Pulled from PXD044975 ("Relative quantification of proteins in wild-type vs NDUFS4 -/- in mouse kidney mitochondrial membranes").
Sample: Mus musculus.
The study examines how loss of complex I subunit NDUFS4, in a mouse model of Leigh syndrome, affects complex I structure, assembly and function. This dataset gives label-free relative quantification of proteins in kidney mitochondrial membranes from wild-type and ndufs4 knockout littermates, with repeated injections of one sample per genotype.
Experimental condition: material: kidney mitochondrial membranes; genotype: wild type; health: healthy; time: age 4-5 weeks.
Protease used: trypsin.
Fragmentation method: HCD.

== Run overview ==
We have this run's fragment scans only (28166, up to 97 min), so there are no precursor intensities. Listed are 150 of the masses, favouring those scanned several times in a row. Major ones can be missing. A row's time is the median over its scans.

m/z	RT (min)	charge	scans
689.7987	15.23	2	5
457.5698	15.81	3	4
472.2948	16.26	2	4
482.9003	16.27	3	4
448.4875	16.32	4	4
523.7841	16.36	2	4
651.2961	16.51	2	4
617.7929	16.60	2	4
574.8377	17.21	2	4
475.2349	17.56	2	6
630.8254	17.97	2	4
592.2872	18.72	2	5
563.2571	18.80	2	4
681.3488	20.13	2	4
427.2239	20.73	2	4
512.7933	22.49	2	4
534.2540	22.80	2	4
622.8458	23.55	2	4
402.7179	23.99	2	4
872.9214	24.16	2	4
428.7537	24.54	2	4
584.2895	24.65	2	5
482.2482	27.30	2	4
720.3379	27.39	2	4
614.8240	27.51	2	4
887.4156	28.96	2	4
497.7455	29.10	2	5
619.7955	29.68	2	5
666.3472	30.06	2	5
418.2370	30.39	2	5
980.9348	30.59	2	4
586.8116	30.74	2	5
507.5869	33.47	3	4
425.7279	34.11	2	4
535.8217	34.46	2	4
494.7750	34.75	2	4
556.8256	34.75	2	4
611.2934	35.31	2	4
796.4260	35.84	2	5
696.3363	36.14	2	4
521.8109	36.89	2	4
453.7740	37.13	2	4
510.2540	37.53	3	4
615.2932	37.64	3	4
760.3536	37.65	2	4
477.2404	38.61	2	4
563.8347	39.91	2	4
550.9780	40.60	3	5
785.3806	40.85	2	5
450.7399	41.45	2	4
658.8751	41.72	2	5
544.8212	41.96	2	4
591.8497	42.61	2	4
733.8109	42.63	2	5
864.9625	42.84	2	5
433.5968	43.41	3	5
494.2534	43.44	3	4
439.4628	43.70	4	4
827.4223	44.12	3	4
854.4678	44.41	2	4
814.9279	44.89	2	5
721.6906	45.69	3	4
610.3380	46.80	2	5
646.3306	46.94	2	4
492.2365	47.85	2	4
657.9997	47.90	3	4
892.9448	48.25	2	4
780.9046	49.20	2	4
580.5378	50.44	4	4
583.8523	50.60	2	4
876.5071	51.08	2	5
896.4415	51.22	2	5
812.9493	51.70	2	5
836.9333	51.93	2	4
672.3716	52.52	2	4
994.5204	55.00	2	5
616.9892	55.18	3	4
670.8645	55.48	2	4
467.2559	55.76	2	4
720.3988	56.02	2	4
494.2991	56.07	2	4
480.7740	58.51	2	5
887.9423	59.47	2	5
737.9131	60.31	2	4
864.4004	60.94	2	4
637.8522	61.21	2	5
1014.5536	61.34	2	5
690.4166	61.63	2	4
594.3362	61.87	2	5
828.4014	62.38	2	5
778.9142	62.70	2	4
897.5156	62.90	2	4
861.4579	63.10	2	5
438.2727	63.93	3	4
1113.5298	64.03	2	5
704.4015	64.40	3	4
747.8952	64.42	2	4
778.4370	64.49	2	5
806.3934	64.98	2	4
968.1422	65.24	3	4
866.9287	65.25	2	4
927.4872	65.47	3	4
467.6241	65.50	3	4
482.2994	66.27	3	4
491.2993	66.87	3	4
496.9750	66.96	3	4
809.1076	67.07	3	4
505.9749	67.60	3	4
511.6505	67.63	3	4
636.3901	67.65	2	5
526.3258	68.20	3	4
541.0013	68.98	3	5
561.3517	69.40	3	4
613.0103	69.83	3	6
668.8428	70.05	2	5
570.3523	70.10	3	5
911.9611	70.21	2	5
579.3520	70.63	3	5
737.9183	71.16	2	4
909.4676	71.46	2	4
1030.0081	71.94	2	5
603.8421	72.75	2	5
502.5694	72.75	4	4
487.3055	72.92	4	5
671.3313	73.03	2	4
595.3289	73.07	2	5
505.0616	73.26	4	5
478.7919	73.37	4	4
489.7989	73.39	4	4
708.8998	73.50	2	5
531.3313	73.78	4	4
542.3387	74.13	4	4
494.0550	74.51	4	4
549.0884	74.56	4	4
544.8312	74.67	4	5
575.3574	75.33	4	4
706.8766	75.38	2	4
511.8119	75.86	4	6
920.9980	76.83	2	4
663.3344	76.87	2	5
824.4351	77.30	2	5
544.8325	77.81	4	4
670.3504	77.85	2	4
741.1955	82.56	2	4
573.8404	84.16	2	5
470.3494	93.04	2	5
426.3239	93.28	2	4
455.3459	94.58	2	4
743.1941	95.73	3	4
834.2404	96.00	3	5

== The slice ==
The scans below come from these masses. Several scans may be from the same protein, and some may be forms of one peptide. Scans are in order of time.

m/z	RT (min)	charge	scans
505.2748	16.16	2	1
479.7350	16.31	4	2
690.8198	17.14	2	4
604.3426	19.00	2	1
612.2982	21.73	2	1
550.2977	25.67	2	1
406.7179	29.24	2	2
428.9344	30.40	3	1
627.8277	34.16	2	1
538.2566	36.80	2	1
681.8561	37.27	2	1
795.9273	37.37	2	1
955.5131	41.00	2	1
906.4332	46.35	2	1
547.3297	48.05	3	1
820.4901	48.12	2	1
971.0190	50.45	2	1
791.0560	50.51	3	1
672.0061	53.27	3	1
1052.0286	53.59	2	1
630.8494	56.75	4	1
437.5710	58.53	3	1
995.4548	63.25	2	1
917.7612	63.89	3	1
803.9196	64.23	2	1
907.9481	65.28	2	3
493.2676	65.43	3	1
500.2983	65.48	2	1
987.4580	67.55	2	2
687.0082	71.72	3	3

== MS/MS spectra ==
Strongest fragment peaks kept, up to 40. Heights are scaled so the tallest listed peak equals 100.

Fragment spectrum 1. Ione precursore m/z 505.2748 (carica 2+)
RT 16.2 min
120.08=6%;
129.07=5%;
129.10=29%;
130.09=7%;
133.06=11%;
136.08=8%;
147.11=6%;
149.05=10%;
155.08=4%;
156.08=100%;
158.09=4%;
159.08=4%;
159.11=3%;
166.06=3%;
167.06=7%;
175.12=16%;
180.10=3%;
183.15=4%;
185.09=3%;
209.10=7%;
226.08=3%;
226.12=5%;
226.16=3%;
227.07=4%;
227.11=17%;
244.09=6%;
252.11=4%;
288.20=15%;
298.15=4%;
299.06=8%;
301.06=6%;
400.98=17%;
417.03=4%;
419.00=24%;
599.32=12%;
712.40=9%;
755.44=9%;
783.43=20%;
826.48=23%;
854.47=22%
Explained peaks:
m/z 156.08: y1
m/z 826.48: a8
m/z 854.47: b8
m/z 783.43: b7
m/z 227.11: y2
m/z 599.32: b5
m/z 755.44: a7
m/z 712.40: b6
m/z 209.10: y2-H2O
m/z 298.15: y3
Rank 1: RLEAELAAH, probability 0.98
Protein: Spectrin alpha chain, non-erythrocytic 1 (Sptan1, P16546)

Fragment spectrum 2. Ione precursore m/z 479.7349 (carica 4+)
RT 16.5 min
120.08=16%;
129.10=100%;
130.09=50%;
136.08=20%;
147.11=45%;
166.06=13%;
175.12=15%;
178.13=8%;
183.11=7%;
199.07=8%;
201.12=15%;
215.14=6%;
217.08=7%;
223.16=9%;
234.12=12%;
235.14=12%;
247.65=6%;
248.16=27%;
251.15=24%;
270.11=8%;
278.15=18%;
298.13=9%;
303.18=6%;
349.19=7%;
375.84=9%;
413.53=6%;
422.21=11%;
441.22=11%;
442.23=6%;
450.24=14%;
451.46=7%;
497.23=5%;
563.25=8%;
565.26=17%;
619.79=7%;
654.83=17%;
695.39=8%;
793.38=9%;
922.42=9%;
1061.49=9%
Explained peaks:
m/z 129.10: y1-H2O
m/z 130.09: y1-NH3
m/z 147.11: y1
m/z 251.15: b2
m/z 278.15: y2
m/z 565.26: y5
m/z 450.24: y4
m/z 223.16: a2
m/z 793.38: y7
m/z 922.42: y8
m/z 619.79: b11^2
m/z 349.19: y3
m/z 451.46: y16^4
m/z 413.53: b11^3
Rank 1: LHERGDASKEDIDTAMK, probability 0.99
Protein: Hydroxyacyl-coenzyme A dehydrogenase, mitochondrial (Hadh, Q61425)

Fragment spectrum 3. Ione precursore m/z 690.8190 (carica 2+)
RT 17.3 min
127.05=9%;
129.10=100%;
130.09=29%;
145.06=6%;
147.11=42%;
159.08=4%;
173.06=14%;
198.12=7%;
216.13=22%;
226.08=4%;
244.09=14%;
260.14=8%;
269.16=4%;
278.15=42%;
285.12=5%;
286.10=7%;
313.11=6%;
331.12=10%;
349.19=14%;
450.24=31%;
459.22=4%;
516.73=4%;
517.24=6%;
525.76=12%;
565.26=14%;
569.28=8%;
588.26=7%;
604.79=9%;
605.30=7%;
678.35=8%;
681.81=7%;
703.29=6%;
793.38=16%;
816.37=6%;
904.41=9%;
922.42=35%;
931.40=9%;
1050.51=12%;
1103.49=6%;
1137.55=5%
Against scan 2, the neutral mass is about 535.29 Da lighter. Recurring here: that scan's y1, y2, y3, y4, y5, y7 and y8.
Explained peaks:
m/z 129.10: y1-H2O
m/z 278.15: y2
m/z 147.11: y1
m/z 922.42: y8
m/z 450.24: y4
m/z 130.09: y1-NH3
m/z 216.13: SK internal
m/z 793.38: y7
m/z 244.09: b3
m/z 173.06: b2
m/z 349.19: y3
m/z 565.26: y5
m/z 1050.51: y9
m/z 525.76: y9^2
m/z 331.12: b4
m/z 604.79: y11^2
m/z 931.40: b9
m/z 904.41: y8-H2O
m/z 678.35: y6
m/z 260.14: y2-H2O
m/z 569.28: y10^2
m/z 588.26: b6
m/z 198.12: SK-H2O internal
m/z 681.81: precursor-H2O^2
m/z 313.11: b4-H2O
m/z 1103.49: b11
m/z 703.29: b7
m/z 816.37: b8
m/z 145.06: a2
m/z 1137.55: y10
m/z 516.73: b10^2
m/z 459.22: b5
m/z 226.08: b3-H2O
m/z 159.08: AS internal
Rank 1: GDASKEDIDTAMK, probability 0.99
Protein: Hydroxyacyl-coenzyme A dehydrogenase, mitochondrial (Hadh, Q61425)

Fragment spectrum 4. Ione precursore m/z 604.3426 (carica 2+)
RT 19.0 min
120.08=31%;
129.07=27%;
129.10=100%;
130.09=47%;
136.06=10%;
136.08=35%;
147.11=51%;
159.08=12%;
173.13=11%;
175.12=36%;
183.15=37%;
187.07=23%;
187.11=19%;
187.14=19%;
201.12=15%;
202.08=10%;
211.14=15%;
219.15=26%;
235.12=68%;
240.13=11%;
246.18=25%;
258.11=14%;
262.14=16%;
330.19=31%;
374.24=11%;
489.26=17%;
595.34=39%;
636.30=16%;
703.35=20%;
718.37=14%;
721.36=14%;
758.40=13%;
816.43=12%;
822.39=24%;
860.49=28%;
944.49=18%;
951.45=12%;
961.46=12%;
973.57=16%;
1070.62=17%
Explained peaks:
m/z 129.10: y1-H2O
m/z 235.12: b2
m/z 147.11: y1
m/z 130.09: y1-NH3
m/z 595.34: precursor-H2O^2
m/z 183.15: PL-CO internal
m/z 330.19: b3-H2O
m/z 860.49: y8
m/z 246.18: y2
m/z 703.35: b7-H2O
m/z 944.49: b9-H2O
m/z 1070.62: y10
m/z 973.57: y9
m/z 201.12: LS internal
m/z 211.14: PL internal
m/z 721.36: b7
m/z 816.43: b8-H2O
m/z 159.08: SA internal
m/z 173.13: LS-CO internal
m/z 374.24: y3
Rank 1: HPLSASQIQVK, probability 0.99
Protein: Spectrin alpha chain, non-erythrocytic 1 (Sptan1, P16546)

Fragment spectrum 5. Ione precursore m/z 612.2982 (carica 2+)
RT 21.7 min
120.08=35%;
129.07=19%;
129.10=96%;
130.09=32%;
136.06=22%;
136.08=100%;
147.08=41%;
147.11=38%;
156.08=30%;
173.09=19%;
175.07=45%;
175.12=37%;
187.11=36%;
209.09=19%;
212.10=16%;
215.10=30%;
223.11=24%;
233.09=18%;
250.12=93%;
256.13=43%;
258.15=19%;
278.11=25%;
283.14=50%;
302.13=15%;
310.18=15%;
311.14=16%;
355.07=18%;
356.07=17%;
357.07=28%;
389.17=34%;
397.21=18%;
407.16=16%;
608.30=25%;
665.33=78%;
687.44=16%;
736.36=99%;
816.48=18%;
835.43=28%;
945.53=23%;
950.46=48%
Explained peaks:
m/z 136.08: imm. Y
m/z 736.36: y7
m/z 129.10: y1-H2O
m/z 665.33: y6
m/z 950.46: y9
m/z 175.07: b2
m/z 256.13: b3-H2O
m/z 147.08: a2
m/z 147.11: y1
m/z 187.11: SV internal
m/z 389.17: b4
m/z 130.09: y1-NH3
m/z 215.10: VD internal
m/z 835.43: y8
m/z 608.30: y5
m/z 129.07: AG internal
m/z 397.21: y3
m/z 212.10: PN internal
m/z 310.18: y2
m/z 302.13: SVD internal
Rank 1: SSVDVAGPNSYK, probability 0.99
Protein: 3 beta-hydroxysteroid dehydrogenase/Delta 5-->4-isomerase type 2 (Hsd3b2, P26149) (or a close relative)

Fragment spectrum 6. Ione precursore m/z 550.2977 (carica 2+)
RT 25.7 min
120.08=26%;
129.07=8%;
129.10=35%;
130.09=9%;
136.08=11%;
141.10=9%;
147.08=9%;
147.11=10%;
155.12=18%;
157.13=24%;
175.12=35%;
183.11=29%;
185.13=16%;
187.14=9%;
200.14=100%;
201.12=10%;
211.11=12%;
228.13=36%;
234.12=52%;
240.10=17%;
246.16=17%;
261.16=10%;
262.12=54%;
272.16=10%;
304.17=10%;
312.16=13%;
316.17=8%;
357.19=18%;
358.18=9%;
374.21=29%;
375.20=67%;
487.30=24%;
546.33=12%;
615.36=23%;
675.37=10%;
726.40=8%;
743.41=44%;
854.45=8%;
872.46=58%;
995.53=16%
Explained peaks:
m/z 200.14: a2
m/z 872.46: y7
m/z 743.41: y6
m/z 228.13: b2
m/z 175.12: y1
m/z 374.21: y3
m/z 487.30: y4
m/z 615.36: y5
m/z 357.19: y3-NH3
m/z 246.16: y2
m/z 211.11: b2-NH3
Rank 1: NLEQQIQAR, probability 0.99
Protein: Spectrin alpha chain, non-erythrocytic 1 (Sptan1, P16546)

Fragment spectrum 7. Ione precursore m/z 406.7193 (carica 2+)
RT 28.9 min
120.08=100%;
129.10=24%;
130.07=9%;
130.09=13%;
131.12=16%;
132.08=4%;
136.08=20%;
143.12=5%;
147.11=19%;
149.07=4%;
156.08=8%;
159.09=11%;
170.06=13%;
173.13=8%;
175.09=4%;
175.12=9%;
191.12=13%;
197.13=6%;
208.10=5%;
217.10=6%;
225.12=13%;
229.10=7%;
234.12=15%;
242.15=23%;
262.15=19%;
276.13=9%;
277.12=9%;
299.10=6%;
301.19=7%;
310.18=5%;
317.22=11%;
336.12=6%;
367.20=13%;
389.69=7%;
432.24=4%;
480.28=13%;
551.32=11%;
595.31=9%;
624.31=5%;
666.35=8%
Explained peaks:
m/z 120.08: imm. F
m/z 129.10: y1-H2O
m/z 242.15: ALG internal
m/z 136.08: imm. Y
m/z 147.11: y1
m/z 234.12: a2
m/z 367.20: y3
m/z 480.28: y4
m/z 130.09: y1-NH3
m/z 551.32: y5
m/z 310.18: y2
Rank 1: NFALGYK, probability 0.99
Protein: Non-selective voltage-gated ion channel VDAC3 (Vdac3, Q60931)

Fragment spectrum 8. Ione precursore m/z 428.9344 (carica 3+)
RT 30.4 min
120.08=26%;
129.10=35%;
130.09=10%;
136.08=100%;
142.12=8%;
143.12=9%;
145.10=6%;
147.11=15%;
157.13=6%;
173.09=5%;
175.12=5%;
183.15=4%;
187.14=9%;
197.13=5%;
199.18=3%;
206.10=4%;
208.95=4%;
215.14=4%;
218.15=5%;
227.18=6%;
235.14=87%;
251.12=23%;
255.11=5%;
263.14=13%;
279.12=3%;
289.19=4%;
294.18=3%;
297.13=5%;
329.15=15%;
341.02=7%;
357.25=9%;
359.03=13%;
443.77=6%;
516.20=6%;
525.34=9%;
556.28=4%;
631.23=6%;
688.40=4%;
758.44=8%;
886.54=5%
Explained peaks:
m/z 129.10: y1-H2O
m/z 147.11: y1
m/z 130.09: y1-NH3
m/z 187.14: a2
m/z 758.44: y7
m/z 145.10: y3^2
m/z 443.77: y8^2
m/z 886.54: y8
m/z 218.15: y2
m/z 197.13: b2-H2O
m/z 215.14: b2
m/z 289.19: y3
Rank 1: ITALKDQLLAAK, probability 0.99
Protein: Spectrin alpha chain, non-erythrocytic 1 (Sptan1, P16546)

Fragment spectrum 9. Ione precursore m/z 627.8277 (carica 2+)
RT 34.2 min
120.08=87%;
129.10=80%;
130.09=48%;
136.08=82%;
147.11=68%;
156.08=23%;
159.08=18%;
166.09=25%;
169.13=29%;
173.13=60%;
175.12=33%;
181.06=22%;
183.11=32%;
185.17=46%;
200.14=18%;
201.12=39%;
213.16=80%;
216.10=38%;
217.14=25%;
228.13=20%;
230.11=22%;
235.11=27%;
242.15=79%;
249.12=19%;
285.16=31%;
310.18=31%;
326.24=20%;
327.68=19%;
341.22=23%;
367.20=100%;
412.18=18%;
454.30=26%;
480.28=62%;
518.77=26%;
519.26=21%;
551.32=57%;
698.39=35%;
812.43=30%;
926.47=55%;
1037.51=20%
Against scan 7, this peptide measures about 442.22 Da heavier. Shared peaks include that scan's y1, y2, y3, y4 and y5.
Explained peaks:
m/z 367.20: y3
m/z 120.08: imm. F
m/z 136.08: imm. Y
m/z 129.10: y1-H2O
m/z 242.15: ALG internal
m/z 147.11: y1
m/z 480.28: y4
m/z 173.13: a2
m/z 551.32: y5
m/z 926.47: y8
m/z 130.09: y1-NH3
m/z 201.12: b2
m/z 216.10: SQ internal
m/z 698.39: y6
m/z 183.11: b2-H2O
m/z 310.18: y2
m/z 812.43: y7
m/z 519.26: y9-NH3^2
m/z 1037.51: y9-NH3
Rank 1: LSQNNFALGYK, probability 0.99
Protein: Non-selective voltage-gated ion channel VDAC3 (Vdac3, Q60931)

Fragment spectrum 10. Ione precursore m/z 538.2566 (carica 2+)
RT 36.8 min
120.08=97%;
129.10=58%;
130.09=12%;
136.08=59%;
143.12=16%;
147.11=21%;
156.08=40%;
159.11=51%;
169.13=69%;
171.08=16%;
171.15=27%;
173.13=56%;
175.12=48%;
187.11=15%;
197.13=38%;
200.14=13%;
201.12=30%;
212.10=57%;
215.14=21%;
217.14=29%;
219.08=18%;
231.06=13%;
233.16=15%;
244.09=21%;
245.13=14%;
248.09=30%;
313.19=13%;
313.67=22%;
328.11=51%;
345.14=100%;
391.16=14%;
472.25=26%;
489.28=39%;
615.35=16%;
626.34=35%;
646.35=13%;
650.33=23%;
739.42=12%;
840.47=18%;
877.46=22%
Explained peaks:
m/z 345.14: y3
m/z 120.08: imm. F
m/z 328.11: y3-NH3
m/z 248.09: y2
m/z 244.09: DAG internal
m/z 231.06: y2-NH3
Rank 1: AAVDAGFVPND, probability 0.55
Protein: Electron transfer flavoprotein subunit alpha, mitochondrial (Etfa, Q99LC5), if the peptide is right

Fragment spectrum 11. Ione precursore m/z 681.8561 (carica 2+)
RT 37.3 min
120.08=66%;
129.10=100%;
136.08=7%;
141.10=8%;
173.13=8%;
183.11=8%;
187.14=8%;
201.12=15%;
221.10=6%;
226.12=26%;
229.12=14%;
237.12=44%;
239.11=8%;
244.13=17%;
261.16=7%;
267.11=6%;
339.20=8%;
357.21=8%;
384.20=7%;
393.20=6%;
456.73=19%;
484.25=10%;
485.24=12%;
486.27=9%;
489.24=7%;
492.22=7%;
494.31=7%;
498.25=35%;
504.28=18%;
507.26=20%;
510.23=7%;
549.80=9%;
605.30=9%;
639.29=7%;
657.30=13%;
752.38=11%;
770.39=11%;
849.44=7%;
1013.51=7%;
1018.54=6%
Explained peaks:
m/z 120.08: imm. F
m/z 237.12: y2
m/z 498.25: b9-H2O^2
m/z 507.26: b9^2
m/z 456.73: b8^2
m/z 504.28: b4
m/z 244.13: DK internal
m/z 201.12: a2
m/z 229.12: b2
m/z 770.39: y7-H2O
m/z 486.27: b4-H2O
m/z 357.21: b3
m/z 239.11: HT internal
m/z 339.20: b3-H2O
m/z 261.16: IF internal
m/z 1013.51: b9
m/z 221.10: HT-H2O internal
m/z 267.11: EH internal
Rank 1: LDKFAAEHTIFA, probability 0.99
Protein: Hydroxyacyl-coenzyme A dehydrogenase, mitochondrial (Hadh, Q61425)

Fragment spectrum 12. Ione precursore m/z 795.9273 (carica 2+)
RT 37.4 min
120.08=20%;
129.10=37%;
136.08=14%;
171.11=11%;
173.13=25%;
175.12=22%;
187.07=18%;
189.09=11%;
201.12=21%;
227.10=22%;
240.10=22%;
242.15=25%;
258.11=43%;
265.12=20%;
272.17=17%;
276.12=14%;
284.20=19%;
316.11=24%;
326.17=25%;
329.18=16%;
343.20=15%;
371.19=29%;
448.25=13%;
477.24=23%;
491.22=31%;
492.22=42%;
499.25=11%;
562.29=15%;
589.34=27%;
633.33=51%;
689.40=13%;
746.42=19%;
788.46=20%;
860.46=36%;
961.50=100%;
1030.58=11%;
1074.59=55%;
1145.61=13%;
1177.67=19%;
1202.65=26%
Explained peaks:
m/z 961.50: y9
m/z 1074.59: y10
m/z 633.33: y6
m/z 258.11: b3-H2O
m/z 860.46: y8
m/z 371.19: b4-H2O
m/z 1202.65: y11
m/z 173.13: SL-CO internal
m/z 242.15: LQ internal
m/z 175.12: y1
m/z 201.12: SL internal
m/z 746.42: y7
m/z 329.18: SLQ internal
m/z 562.29: y5
m/z 343.20: QIT internal
m/z 276.12: b3
m/z 448.25: y4
m/z 499.25: b5-H2O
m/z 189.09: b2
Rank 1: TSSLQITNIANATTR, probability 0.99
Protein: Hydroxyacyl-coenzyme A dehydrogenase, mitochondrial (Hadh, Q61425)

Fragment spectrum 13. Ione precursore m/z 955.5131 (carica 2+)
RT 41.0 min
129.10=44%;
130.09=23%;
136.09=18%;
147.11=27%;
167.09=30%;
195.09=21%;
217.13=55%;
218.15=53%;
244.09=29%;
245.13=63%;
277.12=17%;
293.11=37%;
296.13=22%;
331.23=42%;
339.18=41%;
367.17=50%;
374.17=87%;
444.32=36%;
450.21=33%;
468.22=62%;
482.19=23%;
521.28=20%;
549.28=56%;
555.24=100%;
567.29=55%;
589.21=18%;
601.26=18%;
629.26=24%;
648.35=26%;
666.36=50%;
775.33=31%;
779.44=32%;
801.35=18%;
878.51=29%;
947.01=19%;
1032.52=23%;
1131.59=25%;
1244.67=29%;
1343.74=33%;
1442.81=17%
Explained peaks:
m/z 468.22: b5
m/z 549.28: b6-H2O
m/z 567.29: b6
m/z 218.15: y2
m/z 367.17: b4
m/z 666.36: b7
m/z 129.10: y1-H2O
m/z 331.23: y3
m/z 339.18: a4
m/z 444.32: y4
m/z 450.21: b5-H2O
m/z 1343.74: y12
m/z 779.44: b8
m/z 1244.67: y11
m/z 244.09: DQ internal
m/z 878.51: b9
m/z 147.11: y1
m/z 648.35: b7-H2O
m/z 1131.59: y10
m/z 1032.52: y9
m/z 130.09: y1-NH3
m/z 296.13: TGH internal
m/z 947.01: precursor-NH3^2
m/z 1442.81: y13
Rank 1: ATGHTVVLVDQTEDILAK, probability 0.99
Protein: Hydroxyacyl-coenzyme A dehydrogenase, mitochondrial (Hadh, Q61425)

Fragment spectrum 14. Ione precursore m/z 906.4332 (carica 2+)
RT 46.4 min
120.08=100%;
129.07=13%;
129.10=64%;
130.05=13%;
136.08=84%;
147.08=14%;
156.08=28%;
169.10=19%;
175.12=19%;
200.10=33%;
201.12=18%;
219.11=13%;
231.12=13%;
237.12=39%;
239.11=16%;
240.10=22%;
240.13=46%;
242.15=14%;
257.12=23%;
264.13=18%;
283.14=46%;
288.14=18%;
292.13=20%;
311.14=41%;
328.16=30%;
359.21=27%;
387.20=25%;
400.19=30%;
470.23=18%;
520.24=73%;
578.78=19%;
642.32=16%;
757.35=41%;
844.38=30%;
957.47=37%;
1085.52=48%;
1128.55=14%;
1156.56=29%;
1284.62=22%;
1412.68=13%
Explained peaks:
m/z 120.08: imm. F
m/z 136.08: imm. Y
m/z 1085.52: b9
m/z 283.14: YF-CO internal
m/z 311.14: YF internal
m/z 757.35: b6
m/z 237.12: y2
m/z 957.47: b8
m/z 200.10: QA internal
m/z 844.38: b7
m/z 400.19: b3
m/z 1156.56: b10
m/z 257.12: QQ internal
m/z 1284.62: b11
m/z 292.13: QY internal
m/z 578.78: b10^2
m/z 264.13: QY-CO internal
m/z 470.23: b8-H2O^2
m/z 201.12: SL internal
m/z 642.32: b5
m/z 242.15: LQ internal
m/z 1412.68: b12
m/z 219.11: y2-H2O
Rank 1: RQDLEDSLQAQQYFA, probability 0.99
Protein: Spectrin alpha chain, non-erythrocytic 1 (Sptan1, P16546)

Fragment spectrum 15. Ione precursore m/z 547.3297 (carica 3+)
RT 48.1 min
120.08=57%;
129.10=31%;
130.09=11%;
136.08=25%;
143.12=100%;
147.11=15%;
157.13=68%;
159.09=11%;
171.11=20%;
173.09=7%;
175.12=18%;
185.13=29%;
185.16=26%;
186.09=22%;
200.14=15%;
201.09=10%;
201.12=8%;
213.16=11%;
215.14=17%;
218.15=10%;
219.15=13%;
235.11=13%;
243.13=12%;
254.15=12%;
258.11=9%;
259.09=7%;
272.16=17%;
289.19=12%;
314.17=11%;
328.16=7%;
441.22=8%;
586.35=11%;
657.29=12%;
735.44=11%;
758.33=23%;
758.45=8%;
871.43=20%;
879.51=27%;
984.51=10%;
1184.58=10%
Relative to scan 8, the neutral mass is about 355.19 Da heavier. Shared peaks include scan 8's y1, y2, y3 and y7.
Explained peaks:
m/z 143.12: a2
m/z 129.10: y1-H2O
m/z 171.11: b2
m/z 272.16: y3-NH3
m/z 147.11: y1
m/z 200.14: y2-H2O
m/z 289.19: y3
m/z 130.09: y1-NH3
m/z 586.35: y11^2
m/z 735.44: y14^2
m/z 218.15: y2
m/z 201.12: y2-NH3
m/z 758.45: y7
Rank 1: GIANITALKDQLLAAK, probability 0.90
Protein: Spectrin alpha chain, non-erythrocytic 1 (Sptan1, P16546)

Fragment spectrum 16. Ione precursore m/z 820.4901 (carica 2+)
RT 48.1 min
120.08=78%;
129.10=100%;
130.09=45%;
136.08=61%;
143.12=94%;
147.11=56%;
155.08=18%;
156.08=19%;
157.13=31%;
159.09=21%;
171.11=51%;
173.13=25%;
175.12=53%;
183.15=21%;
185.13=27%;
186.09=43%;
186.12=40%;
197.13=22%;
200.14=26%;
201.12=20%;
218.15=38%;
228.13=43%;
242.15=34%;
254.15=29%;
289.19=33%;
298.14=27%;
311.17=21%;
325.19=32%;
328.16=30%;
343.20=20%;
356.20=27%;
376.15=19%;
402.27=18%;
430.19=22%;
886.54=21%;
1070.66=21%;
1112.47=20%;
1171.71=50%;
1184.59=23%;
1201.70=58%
The same neutral mass as scan 15, in a different charge state and at about the same time. Shared peaks include that scan's b2, y1, y2 and y3.
Explained peaks:
m/z 129.10: y1-H2O
m/z 143.12: a2
m/z 147.11: y1
m/z 171.11: b2
m/z 1171.71: y11
m/z 130.09: y1-NH3
m/z 218.15: y2
m/z 242.15: b3
m/z 289.19: y3
m/z 356.20: b4
m/z 200.14: y2-H2O
m/z 1070.66: y10
m/z 886.54: y8
m/z 201.12: y2-NH3
m/z 402.27: y4
Rank 1: GIANITALKDQLLAAK, probability 0.99
Protein: Spectrin alpha chain, non-erythrocytic 1 (Sptan1, P16546)

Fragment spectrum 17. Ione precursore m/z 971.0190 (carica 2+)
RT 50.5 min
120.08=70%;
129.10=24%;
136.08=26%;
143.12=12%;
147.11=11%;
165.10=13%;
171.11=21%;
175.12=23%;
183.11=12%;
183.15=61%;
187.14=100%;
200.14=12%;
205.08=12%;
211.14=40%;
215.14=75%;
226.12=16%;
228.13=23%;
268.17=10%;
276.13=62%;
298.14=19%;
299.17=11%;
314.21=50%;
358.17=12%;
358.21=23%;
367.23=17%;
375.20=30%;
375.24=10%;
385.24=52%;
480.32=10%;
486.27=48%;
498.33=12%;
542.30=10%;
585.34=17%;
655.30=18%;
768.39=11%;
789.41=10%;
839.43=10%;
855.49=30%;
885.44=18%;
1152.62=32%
Explained peaks:
m/z 187.14: a2
m/z 215.14: b2
m/z 120.08: imm. F
m/z 276.13: FQ internal
m/z 183.15: PI-CO internal
m/z 385.24: b4
m/z 314.21: b3
m/z 486.27: PIFQ internal
m/z 211.14: PI internal
m/z 1152.62: b11
m/z 855.49: b8
m/z 358.21: PIF internal
m/z 228.13: IN internal
m/z 171.11: VA internal
m/z 298.14: PEA internal
m/z 585.34: PIFQV internal
m/z 367.23: b4-H2O
m/z 143.12: VA-CO internal
m/z 498.33: b5
m/z 205.08: y2
m/z 200.14: IN-CO internal
m/z 358.17: NKD internal
m/z 299.17: AIN internal
m/z 789.41: y7
m/z 480.32: b5-H2O
Rank 1: TIVAINKDPEAPIFQVAD, probability 0.90
Protein: Electron transfer flavoprotein subunit alpha, mitochondrial (Etfa, Q99LC5)

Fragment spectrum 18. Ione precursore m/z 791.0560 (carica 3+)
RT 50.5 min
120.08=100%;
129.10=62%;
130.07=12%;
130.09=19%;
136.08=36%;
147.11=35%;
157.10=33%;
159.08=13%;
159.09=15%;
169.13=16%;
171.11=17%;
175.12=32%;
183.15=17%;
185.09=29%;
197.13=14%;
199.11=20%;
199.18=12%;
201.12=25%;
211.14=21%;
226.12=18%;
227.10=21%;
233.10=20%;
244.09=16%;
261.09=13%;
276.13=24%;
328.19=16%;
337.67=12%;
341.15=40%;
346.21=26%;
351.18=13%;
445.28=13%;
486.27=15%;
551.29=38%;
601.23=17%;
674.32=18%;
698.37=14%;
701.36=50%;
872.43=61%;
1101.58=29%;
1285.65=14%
Explained peaks:
m/z 120.08: imm. F
m/z 129.10: y1-H2O
m/z 341.15: PEN internal
m/z 551.29: y10^2
m/z 147.11: y1
m/z 1101.58: y10
m/z 346.21: y3
m/z 233.10: a2
m/z 130.09: y1-NH3
m/z 601.23: b5
m/z 328.19: y6-NH3^2
m/z 486.27: PLFQ internal
m/z 1285.65: y12
m/z 445.28: y4
m/z 261.09: b2
Rank 1: MEPENPLFQPSPSMNNLVAQK, probability 0.90
Protein: Hydroxyacyl-coenzyme A dehydrogenase, mitochondrial (Hadh, Q61425)

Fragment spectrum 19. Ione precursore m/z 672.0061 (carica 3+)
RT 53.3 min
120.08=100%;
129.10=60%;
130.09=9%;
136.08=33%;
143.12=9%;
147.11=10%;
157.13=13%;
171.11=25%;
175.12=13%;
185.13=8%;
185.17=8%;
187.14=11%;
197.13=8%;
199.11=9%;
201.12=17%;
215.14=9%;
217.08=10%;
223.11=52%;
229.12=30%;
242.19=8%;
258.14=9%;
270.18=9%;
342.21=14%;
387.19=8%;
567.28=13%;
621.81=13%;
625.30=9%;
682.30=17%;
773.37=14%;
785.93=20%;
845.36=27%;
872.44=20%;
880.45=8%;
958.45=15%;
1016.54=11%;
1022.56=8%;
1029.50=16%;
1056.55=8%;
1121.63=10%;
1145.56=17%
Explained peaks:
m/z 129.10: y1-H2O
m/z 136.08: imm. Y
m/z 845.36: y6
m/z 872.44: b8
m/z 682.30: y5
m/z 1029.50: y8
m/z 958.45: y7
m/z 773.37: b7
m/z 567.28: y4
m/z 217.08: a2
m/z 147.11: y1
m/z 258.14: y2-H2O
m/z 130.09: y1-NH3
m/z 1056.55: b10
m/z 387.19: b7^2
Rank 1: DETGKELVLALYDYQEK, probability 0.98
Protein: Spectrin alpha chain, non-erythrocytic 1 (Sptan1, P16546)

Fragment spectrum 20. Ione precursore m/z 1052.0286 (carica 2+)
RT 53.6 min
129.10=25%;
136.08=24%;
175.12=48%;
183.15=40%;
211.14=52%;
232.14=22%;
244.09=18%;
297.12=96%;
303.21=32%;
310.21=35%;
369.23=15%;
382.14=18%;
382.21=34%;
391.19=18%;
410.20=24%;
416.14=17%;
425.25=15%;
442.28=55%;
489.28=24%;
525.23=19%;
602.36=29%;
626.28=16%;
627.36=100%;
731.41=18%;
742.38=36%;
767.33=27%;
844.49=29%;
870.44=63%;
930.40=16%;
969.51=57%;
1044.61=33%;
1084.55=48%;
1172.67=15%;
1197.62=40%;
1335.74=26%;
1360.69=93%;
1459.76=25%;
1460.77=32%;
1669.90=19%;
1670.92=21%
Explained peaks:
m/z 297.12: b3
m/z 175.12: y1
m/z 382.21: a4
m/z 1044.61: y9
m/z 303.21: y2
m/z 602.36: y5
m/z 844.49: y7
m/z 1335.74: y11
m/z 489.28: y4
m/z 410.20: b4
m/z 136.08: imm. Y
m/z 525.23: b5
m/z 731.41: y6
m/z 1172.67: y10
Rank 1: (pyro)-QGQIDDQYQSLLELGEKR, probability 0.90
Protein: a variant or close relative of Spectrin alpha chain, non-erythrocytic 1 (Sptan1, P16546)

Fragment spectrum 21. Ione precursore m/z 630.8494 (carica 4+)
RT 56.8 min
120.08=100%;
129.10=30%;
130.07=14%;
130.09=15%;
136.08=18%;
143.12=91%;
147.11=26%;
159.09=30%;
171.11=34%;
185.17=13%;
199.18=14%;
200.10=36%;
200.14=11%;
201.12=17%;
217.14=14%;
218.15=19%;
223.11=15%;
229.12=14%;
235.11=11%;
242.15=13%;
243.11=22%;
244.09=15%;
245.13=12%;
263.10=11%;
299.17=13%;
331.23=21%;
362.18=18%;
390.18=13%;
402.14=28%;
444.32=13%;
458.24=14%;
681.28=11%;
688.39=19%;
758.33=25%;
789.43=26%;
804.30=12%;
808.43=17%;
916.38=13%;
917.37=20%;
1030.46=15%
Compared with scan 13, this peptide measures about 610.36 Da heavier. Shared peaks include scan 13's y1, y2, y3 and y4.
Explained peaks:
m/z 143.12: a2
m/z 171.11: b2
m/z 129.10: y1-H2O
m/z 789.43: y7
m/z 147.11: y1
m/z 331.23: y3
m/z 688.39: y6
m/z 218.15: y2
m/z 201.12: y2-NH3
m/z 130.09: y1-NH3
m/z 444.32: y4
m/z 242.15: b3
m/z 299.17: AQV internal
m/z 200.14: y2-H2O
Rank 1: GIAQVAAATGHTVVLVDQTEDILAK, probability 0.90
Protein: Hydroxyacyl-coenzyme A dehydrogenase, mitochondrial (Hadh, Q61425)

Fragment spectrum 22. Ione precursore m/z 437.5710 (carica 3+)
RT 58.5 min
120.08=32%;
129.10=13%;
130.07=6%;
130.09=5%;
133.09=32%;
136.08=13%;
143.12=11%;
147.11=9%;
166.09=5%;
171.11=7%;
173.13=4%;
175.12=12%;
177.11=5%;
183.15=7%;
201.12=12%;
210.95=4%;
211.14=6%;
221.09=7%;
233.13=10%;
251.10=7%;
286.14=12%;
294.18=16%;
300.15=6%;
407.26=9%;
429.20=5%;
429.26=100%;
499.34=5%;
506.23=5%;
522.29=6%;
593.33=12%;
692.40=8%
Explained peaks:
m/z 120.08: imm. F
m/z 294.18: y2
m/z 136.08: imm. Y
m/z 129.10: y1-H2O
m/z 593.33: y5
m/z 286.14: b3
m/z 143.12: a2
m/z 147.11: y1
m/z 407.26: y3
m/z 692.40: y6
m/z 171.11: b2
m/z 522.29: y4
m/z 300.15: ADL internal
m/z 506.23: b5
m/z 130.09: y1-NH3
Rank 1: VADYGIVADLFK, probability 0.99
Protein: Electron transfer flavoprotein subunit alpha, mitochondrial (Etfa, Q99LC5)

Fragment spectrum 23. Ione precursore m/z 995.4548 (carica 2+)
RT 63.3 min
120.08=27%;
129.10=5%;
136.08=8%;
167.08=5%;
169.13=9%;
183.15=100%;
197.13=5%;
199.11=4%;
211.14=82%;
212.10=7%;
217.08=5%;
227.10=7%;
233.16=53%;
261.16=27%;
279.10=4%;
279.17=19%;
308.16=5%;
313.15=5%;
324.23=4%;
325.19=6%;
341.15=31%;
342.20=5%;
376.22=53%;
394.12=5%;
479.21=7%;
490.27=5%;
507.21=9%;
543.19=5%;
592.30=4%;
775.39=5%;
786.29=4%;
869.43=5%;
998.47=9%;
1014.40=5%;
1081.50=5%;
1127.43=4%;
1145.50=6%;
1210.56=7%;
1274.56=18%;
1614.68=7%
Explained peaks:
m/z 233.16: a2
m/z 376.22: y3
m/z 341.15: PEN internal
m/z 120.08: imm. F
m/z 261.16: b2
m/z 279.17: y2
m/z 1274.56: b10
m/z 998.47: b8
m/z 1210.56: b10-CH4SO
m/z 1614.68: b13
m/z 1145.50: b9
m/z 325.19: NPL internal
m/z 342.20: ILD internal
m/z 543.19: HEM(ox)E internal
m/z 869.43: b7
m/z 490.27: y4
Rank 1: FILDGWHEM(ox)EPENPLF, probability 0.99
Protein: Hydroxyacyl-coenzyme A dehydrogenase, mitochondrial (Hadh, Q61425)

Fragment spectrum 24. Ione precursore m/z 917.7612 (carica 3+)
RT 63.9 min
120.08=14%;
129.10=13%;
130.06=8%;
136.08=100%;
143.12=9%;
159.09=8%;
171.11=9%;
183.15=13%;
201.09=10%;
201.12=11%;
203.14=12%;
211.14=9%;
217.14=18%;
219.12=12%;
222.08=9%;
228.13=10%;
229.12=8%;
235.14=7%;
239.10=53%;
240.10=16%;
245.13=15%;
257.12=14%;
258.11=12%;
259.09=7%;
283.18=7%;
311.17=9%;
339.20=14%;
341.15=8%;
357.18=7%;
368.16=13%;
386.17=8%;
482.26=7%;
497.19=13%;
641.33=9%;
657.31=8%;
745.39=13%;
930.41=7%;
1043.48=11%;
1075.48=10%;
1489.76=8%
Explained peaks:
m/z 136.08: imm. Y
m/z 239.10: y2
m/z 368.16: QQE-H2O internal
m/z 1043.48: b10
m/z 171.11: b2
m/z 143.12: a2
m/z 386.17: QQE internal
m/z 657.31: b6
m/z 357.18: EVQ internal
m/z 930.41: b9
Rank 1: VAEDLESEGLMAEEVQAVQQQEVYG, probability 0.60
Protein: Spectrin alpha chain, non-erythrocytic 1 (Sptan1, P16546), if the peptide is right

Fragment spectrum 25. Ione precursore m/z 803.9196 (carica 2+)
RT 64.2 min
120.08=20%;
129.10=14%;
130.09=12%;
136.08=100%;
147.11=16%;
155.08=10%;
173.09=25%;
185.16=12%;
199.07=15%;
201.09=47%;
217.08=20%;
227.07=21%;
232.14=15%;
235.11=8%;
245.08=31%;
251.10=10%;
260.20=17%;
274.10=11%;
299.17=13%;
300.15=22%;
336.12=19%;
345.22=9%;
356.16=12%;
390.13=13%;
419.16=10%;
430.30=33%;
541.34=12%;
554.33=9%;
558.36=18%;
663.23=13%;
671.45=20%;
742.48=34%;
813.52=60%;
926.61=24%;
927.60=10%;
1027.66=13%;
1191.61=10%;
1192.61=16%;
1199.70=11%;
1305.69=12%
Explained peaks:
m/z 136.08: imm. Y
m/z 813.52: y8
m/z 742.48: y7
m/z 430.30: y4
m/z 245.08: b2
m/z 926.61: y9
m/z 227.07: b2-H2O
m/z 671.45: y6
m/z 217.08: a2
m/z 336.12: DYG internal
m/z 558.36: y5
m/z 260.20: y2
m/z 147.11: y1
m/z 129.10: y1-H2O
m/z 299.17: IQG internal
m/z 663.23: b6-H2O
m/z 390.13: b3-H2O
m/z 1027.66: y10
m/z 130.09: y1-NH3
m/z 541.34: y5-NH3
m/z 274.10: GDT internal
m/z 1199.70: y12
Rank 1: EDYGDTLAAIQGLLK, probability 0.99
Protein: Spectrin alpha chain, non-erythrocytic 1 (Sptan1, P16546)

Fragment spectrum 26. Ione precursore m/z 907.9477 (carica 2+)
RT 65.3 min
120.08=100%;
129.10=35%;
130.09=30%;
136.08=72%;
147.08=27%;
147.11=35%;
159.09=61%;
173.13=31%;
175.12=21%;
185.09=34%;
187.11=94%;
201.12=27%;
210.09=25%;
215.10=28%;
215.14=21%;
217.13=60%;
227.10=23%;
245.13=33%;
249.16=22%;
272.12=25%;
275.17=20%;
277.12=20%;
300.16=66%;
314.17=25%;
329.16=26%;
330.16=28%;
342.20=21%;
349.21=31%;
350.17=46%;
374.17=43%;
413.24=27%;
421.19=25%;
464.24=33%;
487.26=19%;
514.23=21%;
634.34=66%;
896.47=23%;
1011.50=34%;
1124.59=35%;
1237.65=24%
Explained peaks:
m/z 120.08: imm. F
m/z 136.08: imm. Y
m/z 634.34: y6
m/z 374.17: PFE internal
m/z 147.11: y1
m/z 1124.59: y10
m/z 129.10: y1-H2O
m/z 1011.50: y9
m/z 464.24: y4
m/z 349.21: y3
m/z 130.09: y1-NH3
m/z 330.16: LDT internal
m/z 1237.65: y11
m/z 896.47: y8
m/z 342.20: LLD internal
m/z 487.26: PFEL internal
Rank 1: M(ox)GPFELLDYVGLDTTK, probability 0.98
Protein: Hydroxyacyl-coenzyme A dehydrogenase, mitochondrial (Hadh, Q61425)

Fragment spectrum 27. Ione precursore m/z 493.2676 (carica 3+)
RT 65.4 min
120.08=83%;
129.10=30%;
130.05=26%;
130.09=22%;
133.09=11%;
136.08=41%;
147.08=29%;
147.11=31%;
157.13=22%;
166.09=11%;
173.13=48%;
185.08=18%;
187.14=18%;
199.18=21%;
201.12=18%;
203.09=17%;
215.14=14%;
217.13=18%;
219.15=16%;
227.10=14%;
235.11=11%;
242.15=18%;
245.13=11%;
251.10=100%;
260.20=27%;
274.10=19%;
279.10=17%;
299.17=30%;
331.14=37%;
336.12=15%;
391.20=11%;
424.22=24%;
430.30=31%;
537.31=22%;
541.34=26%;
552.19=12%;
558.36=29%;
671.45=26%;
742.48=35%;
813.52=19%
Against scan 25, the neutral mass is about 129.04 Da lighter. Shared peaks include that scan's y1, y2, y4, y5, y6, y7 and y8.
Explained peaks:
m/z 251.10: a2
m/z 136.08: imm. Y
m/z 742.48: y7
m/z 147.11: y1
m/z 430.30: y4
m/z 299.17: IQG internal
m/z 129.10: y1-H2O
m/z 558.36: y5
m/z 260.20: y2
m/z 541.34: y5-NH3
m/z 671.45: y6
m/z 130.09: y1-NH3
m/z 274.10: GDT internal
m/z 813.52: y8
m/z 242.15: IQ internal
m/z 187.14: y3^2
m/z 279.10: b2
m/z 336.12: b3
m/z 215.14: TL internal
m/z 552.19: b5
Rank 1: DYGDTLAAIQGLLK, probability 0.99
Protein: Spectrin alpha chain, non-erythrocytic 1 (Sptan1, P16546)

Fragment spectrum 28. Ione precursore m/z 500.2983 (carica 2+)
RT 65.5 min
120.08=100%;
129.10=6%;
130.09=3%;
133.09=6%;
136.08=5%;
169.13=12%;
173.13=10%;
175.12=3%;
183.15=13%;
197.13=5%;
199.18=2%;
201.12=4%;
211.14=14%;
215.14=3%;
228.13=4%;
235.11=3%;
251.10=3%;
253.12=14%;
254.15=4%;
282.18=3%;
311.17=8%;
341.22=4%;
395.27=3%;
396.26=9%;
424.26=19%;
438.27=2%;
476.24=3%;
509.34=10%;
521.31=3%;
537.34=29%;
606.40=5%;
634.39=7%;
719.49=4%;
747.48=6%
Explained peaks:
m/z 120.08: imm. F
m/z 537.34: b6
m/z 424.26: b5
m/z 253.12: y2
m/z 211.14: LP internal
m/z 183.15: LP-CO internal
m/z 169.13: a2
m/z 509.34: a6
m/z 396.26: a5
m/z 311.17: b4
m/z 634.39: b7
m/z 747.48: b8
m/z 197.13: b2
m/z 228.13: GGL internal
m/z 719.49: a8
m/z 254.15: b3
m/z 341.22: GGLL internal
m/z 235.11: y2-H2O
Rank 1: PVGGLLPLFS, probability 0.99
Protein: Mannosyl-oligosaccharide 1,2-alpha-mannosidase IA (Man1a1, P45700)

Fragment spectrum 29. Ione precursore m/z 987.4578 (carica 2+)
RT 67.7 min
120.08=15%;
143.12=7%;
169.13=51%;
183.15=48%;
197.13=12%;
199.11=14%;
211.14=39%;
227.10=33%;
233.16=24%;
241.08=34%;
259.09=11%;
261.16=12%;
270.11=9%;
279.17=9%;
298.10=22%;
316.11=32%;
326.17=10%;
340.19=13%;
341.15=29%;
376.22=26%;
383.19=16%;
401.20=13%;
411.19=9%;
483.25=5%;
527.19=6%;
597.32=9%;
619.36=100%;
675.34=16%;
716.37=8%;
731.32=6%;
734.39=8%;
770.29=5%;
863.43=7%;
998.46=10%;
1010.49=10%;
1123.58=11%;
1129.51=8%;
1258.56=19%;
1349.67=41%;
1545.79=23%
Compared with scan 23, the neutral mass is about 15.99 Da lighter. Recurring here: scan 23's b2, y2 and y3. Moved by the same mass: that scan's b9 to 1129.51, b10 to 1258.56.
Explained peaks:
m/z 376.22: y3
m/z 233.16: a2
m/z 1258.56: b10
m/z 120.08: imm. F
m/z 261.16: b2
m/z 279.17: y2
m/z 1129.51: b9
m/z 716.37: y6
Rank 1: FILDGWHEMEPENPLF, probability 0.90
Protein: Hydroxyacyl-coenzyme A dehydrogenase, mitochondrial (Hadh, Q61425)

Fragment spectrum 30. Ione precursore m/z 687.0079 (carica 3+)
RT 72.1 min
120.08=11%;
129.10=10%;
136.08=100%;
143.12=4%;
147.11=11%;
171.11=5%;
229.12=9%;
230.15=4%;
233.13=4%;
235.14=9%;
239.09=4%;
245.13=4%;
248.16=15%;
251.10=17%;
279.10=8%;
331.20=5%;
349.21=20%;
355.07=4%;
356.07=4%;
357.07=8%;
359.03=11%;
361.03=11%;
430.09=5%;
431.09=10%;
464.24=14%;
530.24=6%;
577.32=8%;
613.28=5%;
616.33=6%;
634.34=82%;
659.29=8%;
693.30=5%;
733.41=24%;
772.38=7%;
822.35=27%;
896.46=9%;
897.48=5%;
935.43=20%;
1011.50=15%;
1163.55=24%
Compared with scan 26, this peptide measures about 244.12 Da heavier. Recurring here: that scan's y1, y3, y4, y6, y8 and y9.
Explained peaks:
m/z 136.08: imm. Y
m/z 634.34: y6
m/z 822.35: b7
m/z 733.41: y7
m/z 1163.55: b10
m/z 349.21: y3
m/z 935.43: b8
m/z 251.10: DY-CO internal
m/z 248.16: y2
m/z 1011.50: y9
m/z 464.24: y4
m/z 147.11: y1
m/z 120.08: imm. F
m/z 129.10: y1-H2O
m/z 229.12: LD internal
m/z 896.46: y8
m/z 659.29: PMGPFE internal
m/z 279.10: DY internal
m/z 577.32: y5
m/z 616.33: y6-H2O
m/z 530.24: PMGPF internal
m/z 693.30: b6
m/z 171.11: GL internal
m/z 331.20: y3-H2O
m/z 143.12: GL-CO internal
m/z 230.15: y2-H2O
m/z 245.13: PF internal
m/z 233.13: a2
Rank 1: YPMGPFELLDYVGLDTTK, probability 0.99
Protein: Hydroxyacyl-coenzyme A dehydrogenase, mitochondrial (Hadh, Q61425)

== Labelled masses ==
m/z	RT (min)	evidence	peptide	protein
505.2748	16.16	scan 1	RLEAELAAH	Sptan1
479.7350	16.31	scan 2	LHERGDASKEDIDTAMK	Hadh
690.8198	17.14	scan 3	GDASKEDIDTAMK	Hadh
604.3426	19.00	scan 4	HPLSASQIQVK	Sptan1
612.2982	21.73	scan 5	SSVDVAGPNSYK	Hsd3b2 (or a close relative)
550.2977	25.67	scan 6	NLEQQIQAR	Sptan1
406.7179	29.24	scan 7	NFALGYK	Vdac3
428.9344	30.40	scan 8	ITALKDQLLAAK	Sptan1
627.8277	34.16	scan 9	LSQNNFALGYK	Vdac3
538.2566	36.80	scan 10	AAVDAGFVPND (uncertain)	Etfa, if the peptide is right
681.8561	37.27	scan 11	LDKFAAEHTIFA	Hadh
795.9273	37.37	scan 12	TSSLQITNIANATTR	Hadh
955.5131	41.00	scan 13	ATGHTVVLVDQTEDILAK	Hadh
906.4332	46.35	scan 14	RQDLEDSLQAQQYFA	Sptan1
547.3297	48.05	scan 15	GIANITALKDQLLAAK	Sptan1
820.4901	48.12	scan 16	GIANITALKDQLLAAK	Sptan1
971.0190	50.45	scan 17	TIVAINKDPEAPIFQVAD	Etfa
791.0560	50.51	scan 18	MEPENPLFQPSPSMNNLVAQK	Hadh
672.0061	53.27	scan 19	DETGKELVLALYDYQEK	Sptan1
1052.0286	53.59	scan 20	(pyro)-QGQIDDQYQSLLELGEKR	a variant or close relative of Sptan1
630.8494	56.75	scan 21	GIAQVAAATGHTVVLVDQTEDILAK	Hadh
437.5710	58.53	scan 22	VADYGIVADLFK	Etfa
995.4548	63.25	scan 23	FILDGWHEM(ox)EPENPLF	Hadh
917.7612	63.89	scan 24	VAEDLESEGLMAEEVQAVQQQEVYG (uncertain)	Sptan1, if the peptide is right
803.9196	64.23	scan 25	EDYGDTLAAIQGLLK	Sptan1
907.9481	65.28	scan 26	M(ox)GPFELLDYVGLDTTK	Hadh
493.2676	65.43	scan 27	DYGDTLAAIQGLLK	Sptan1
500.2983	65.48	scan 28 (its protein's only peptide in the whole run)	PVGGLLPLFS	Man1a1 (rests on one peptide)
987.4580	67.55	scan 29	FILDGWHEMEPENPLF	Hadh
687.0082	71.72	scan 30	YPMGPFELLDYVGLDTTK	Hadh

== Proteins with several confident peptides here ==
- Scans 1, 4, 6, 8, 14, 15, 16, 19, 20, 25 and 27: 10 peptides of Spectrin alpha chain, non-erythrocytic 1 (Sptan1, P16546) or of its close relatives. Scan 24 may belong here too.
- Scans 2, 3, 11, 12, 13, 18, 21, 23, 26, 29 and 30: 10 peptides of Hydroxyacyl-coenzyme A dehydrogenase, mitochondrial (Hadh, Q61425). These scans cover residues 41-65, 134-145, 148-162, 233-249 and 254-300 of its 314 residues.
- Scans 7 and 9: 2 peptides of Non-selective voltage-gated ion channel VDAC3 (Vdac3, Q60931). These scans cover residues 164-174 of its 283 residues.
- Scans 17 and 22: 2 peptides of Electron transfer flavoprotein subunit alpha, mitochondrial (Etfa, Q99LC5). These scans cover residues 295-321 of its 333 residues. Scan 10 may belong here too.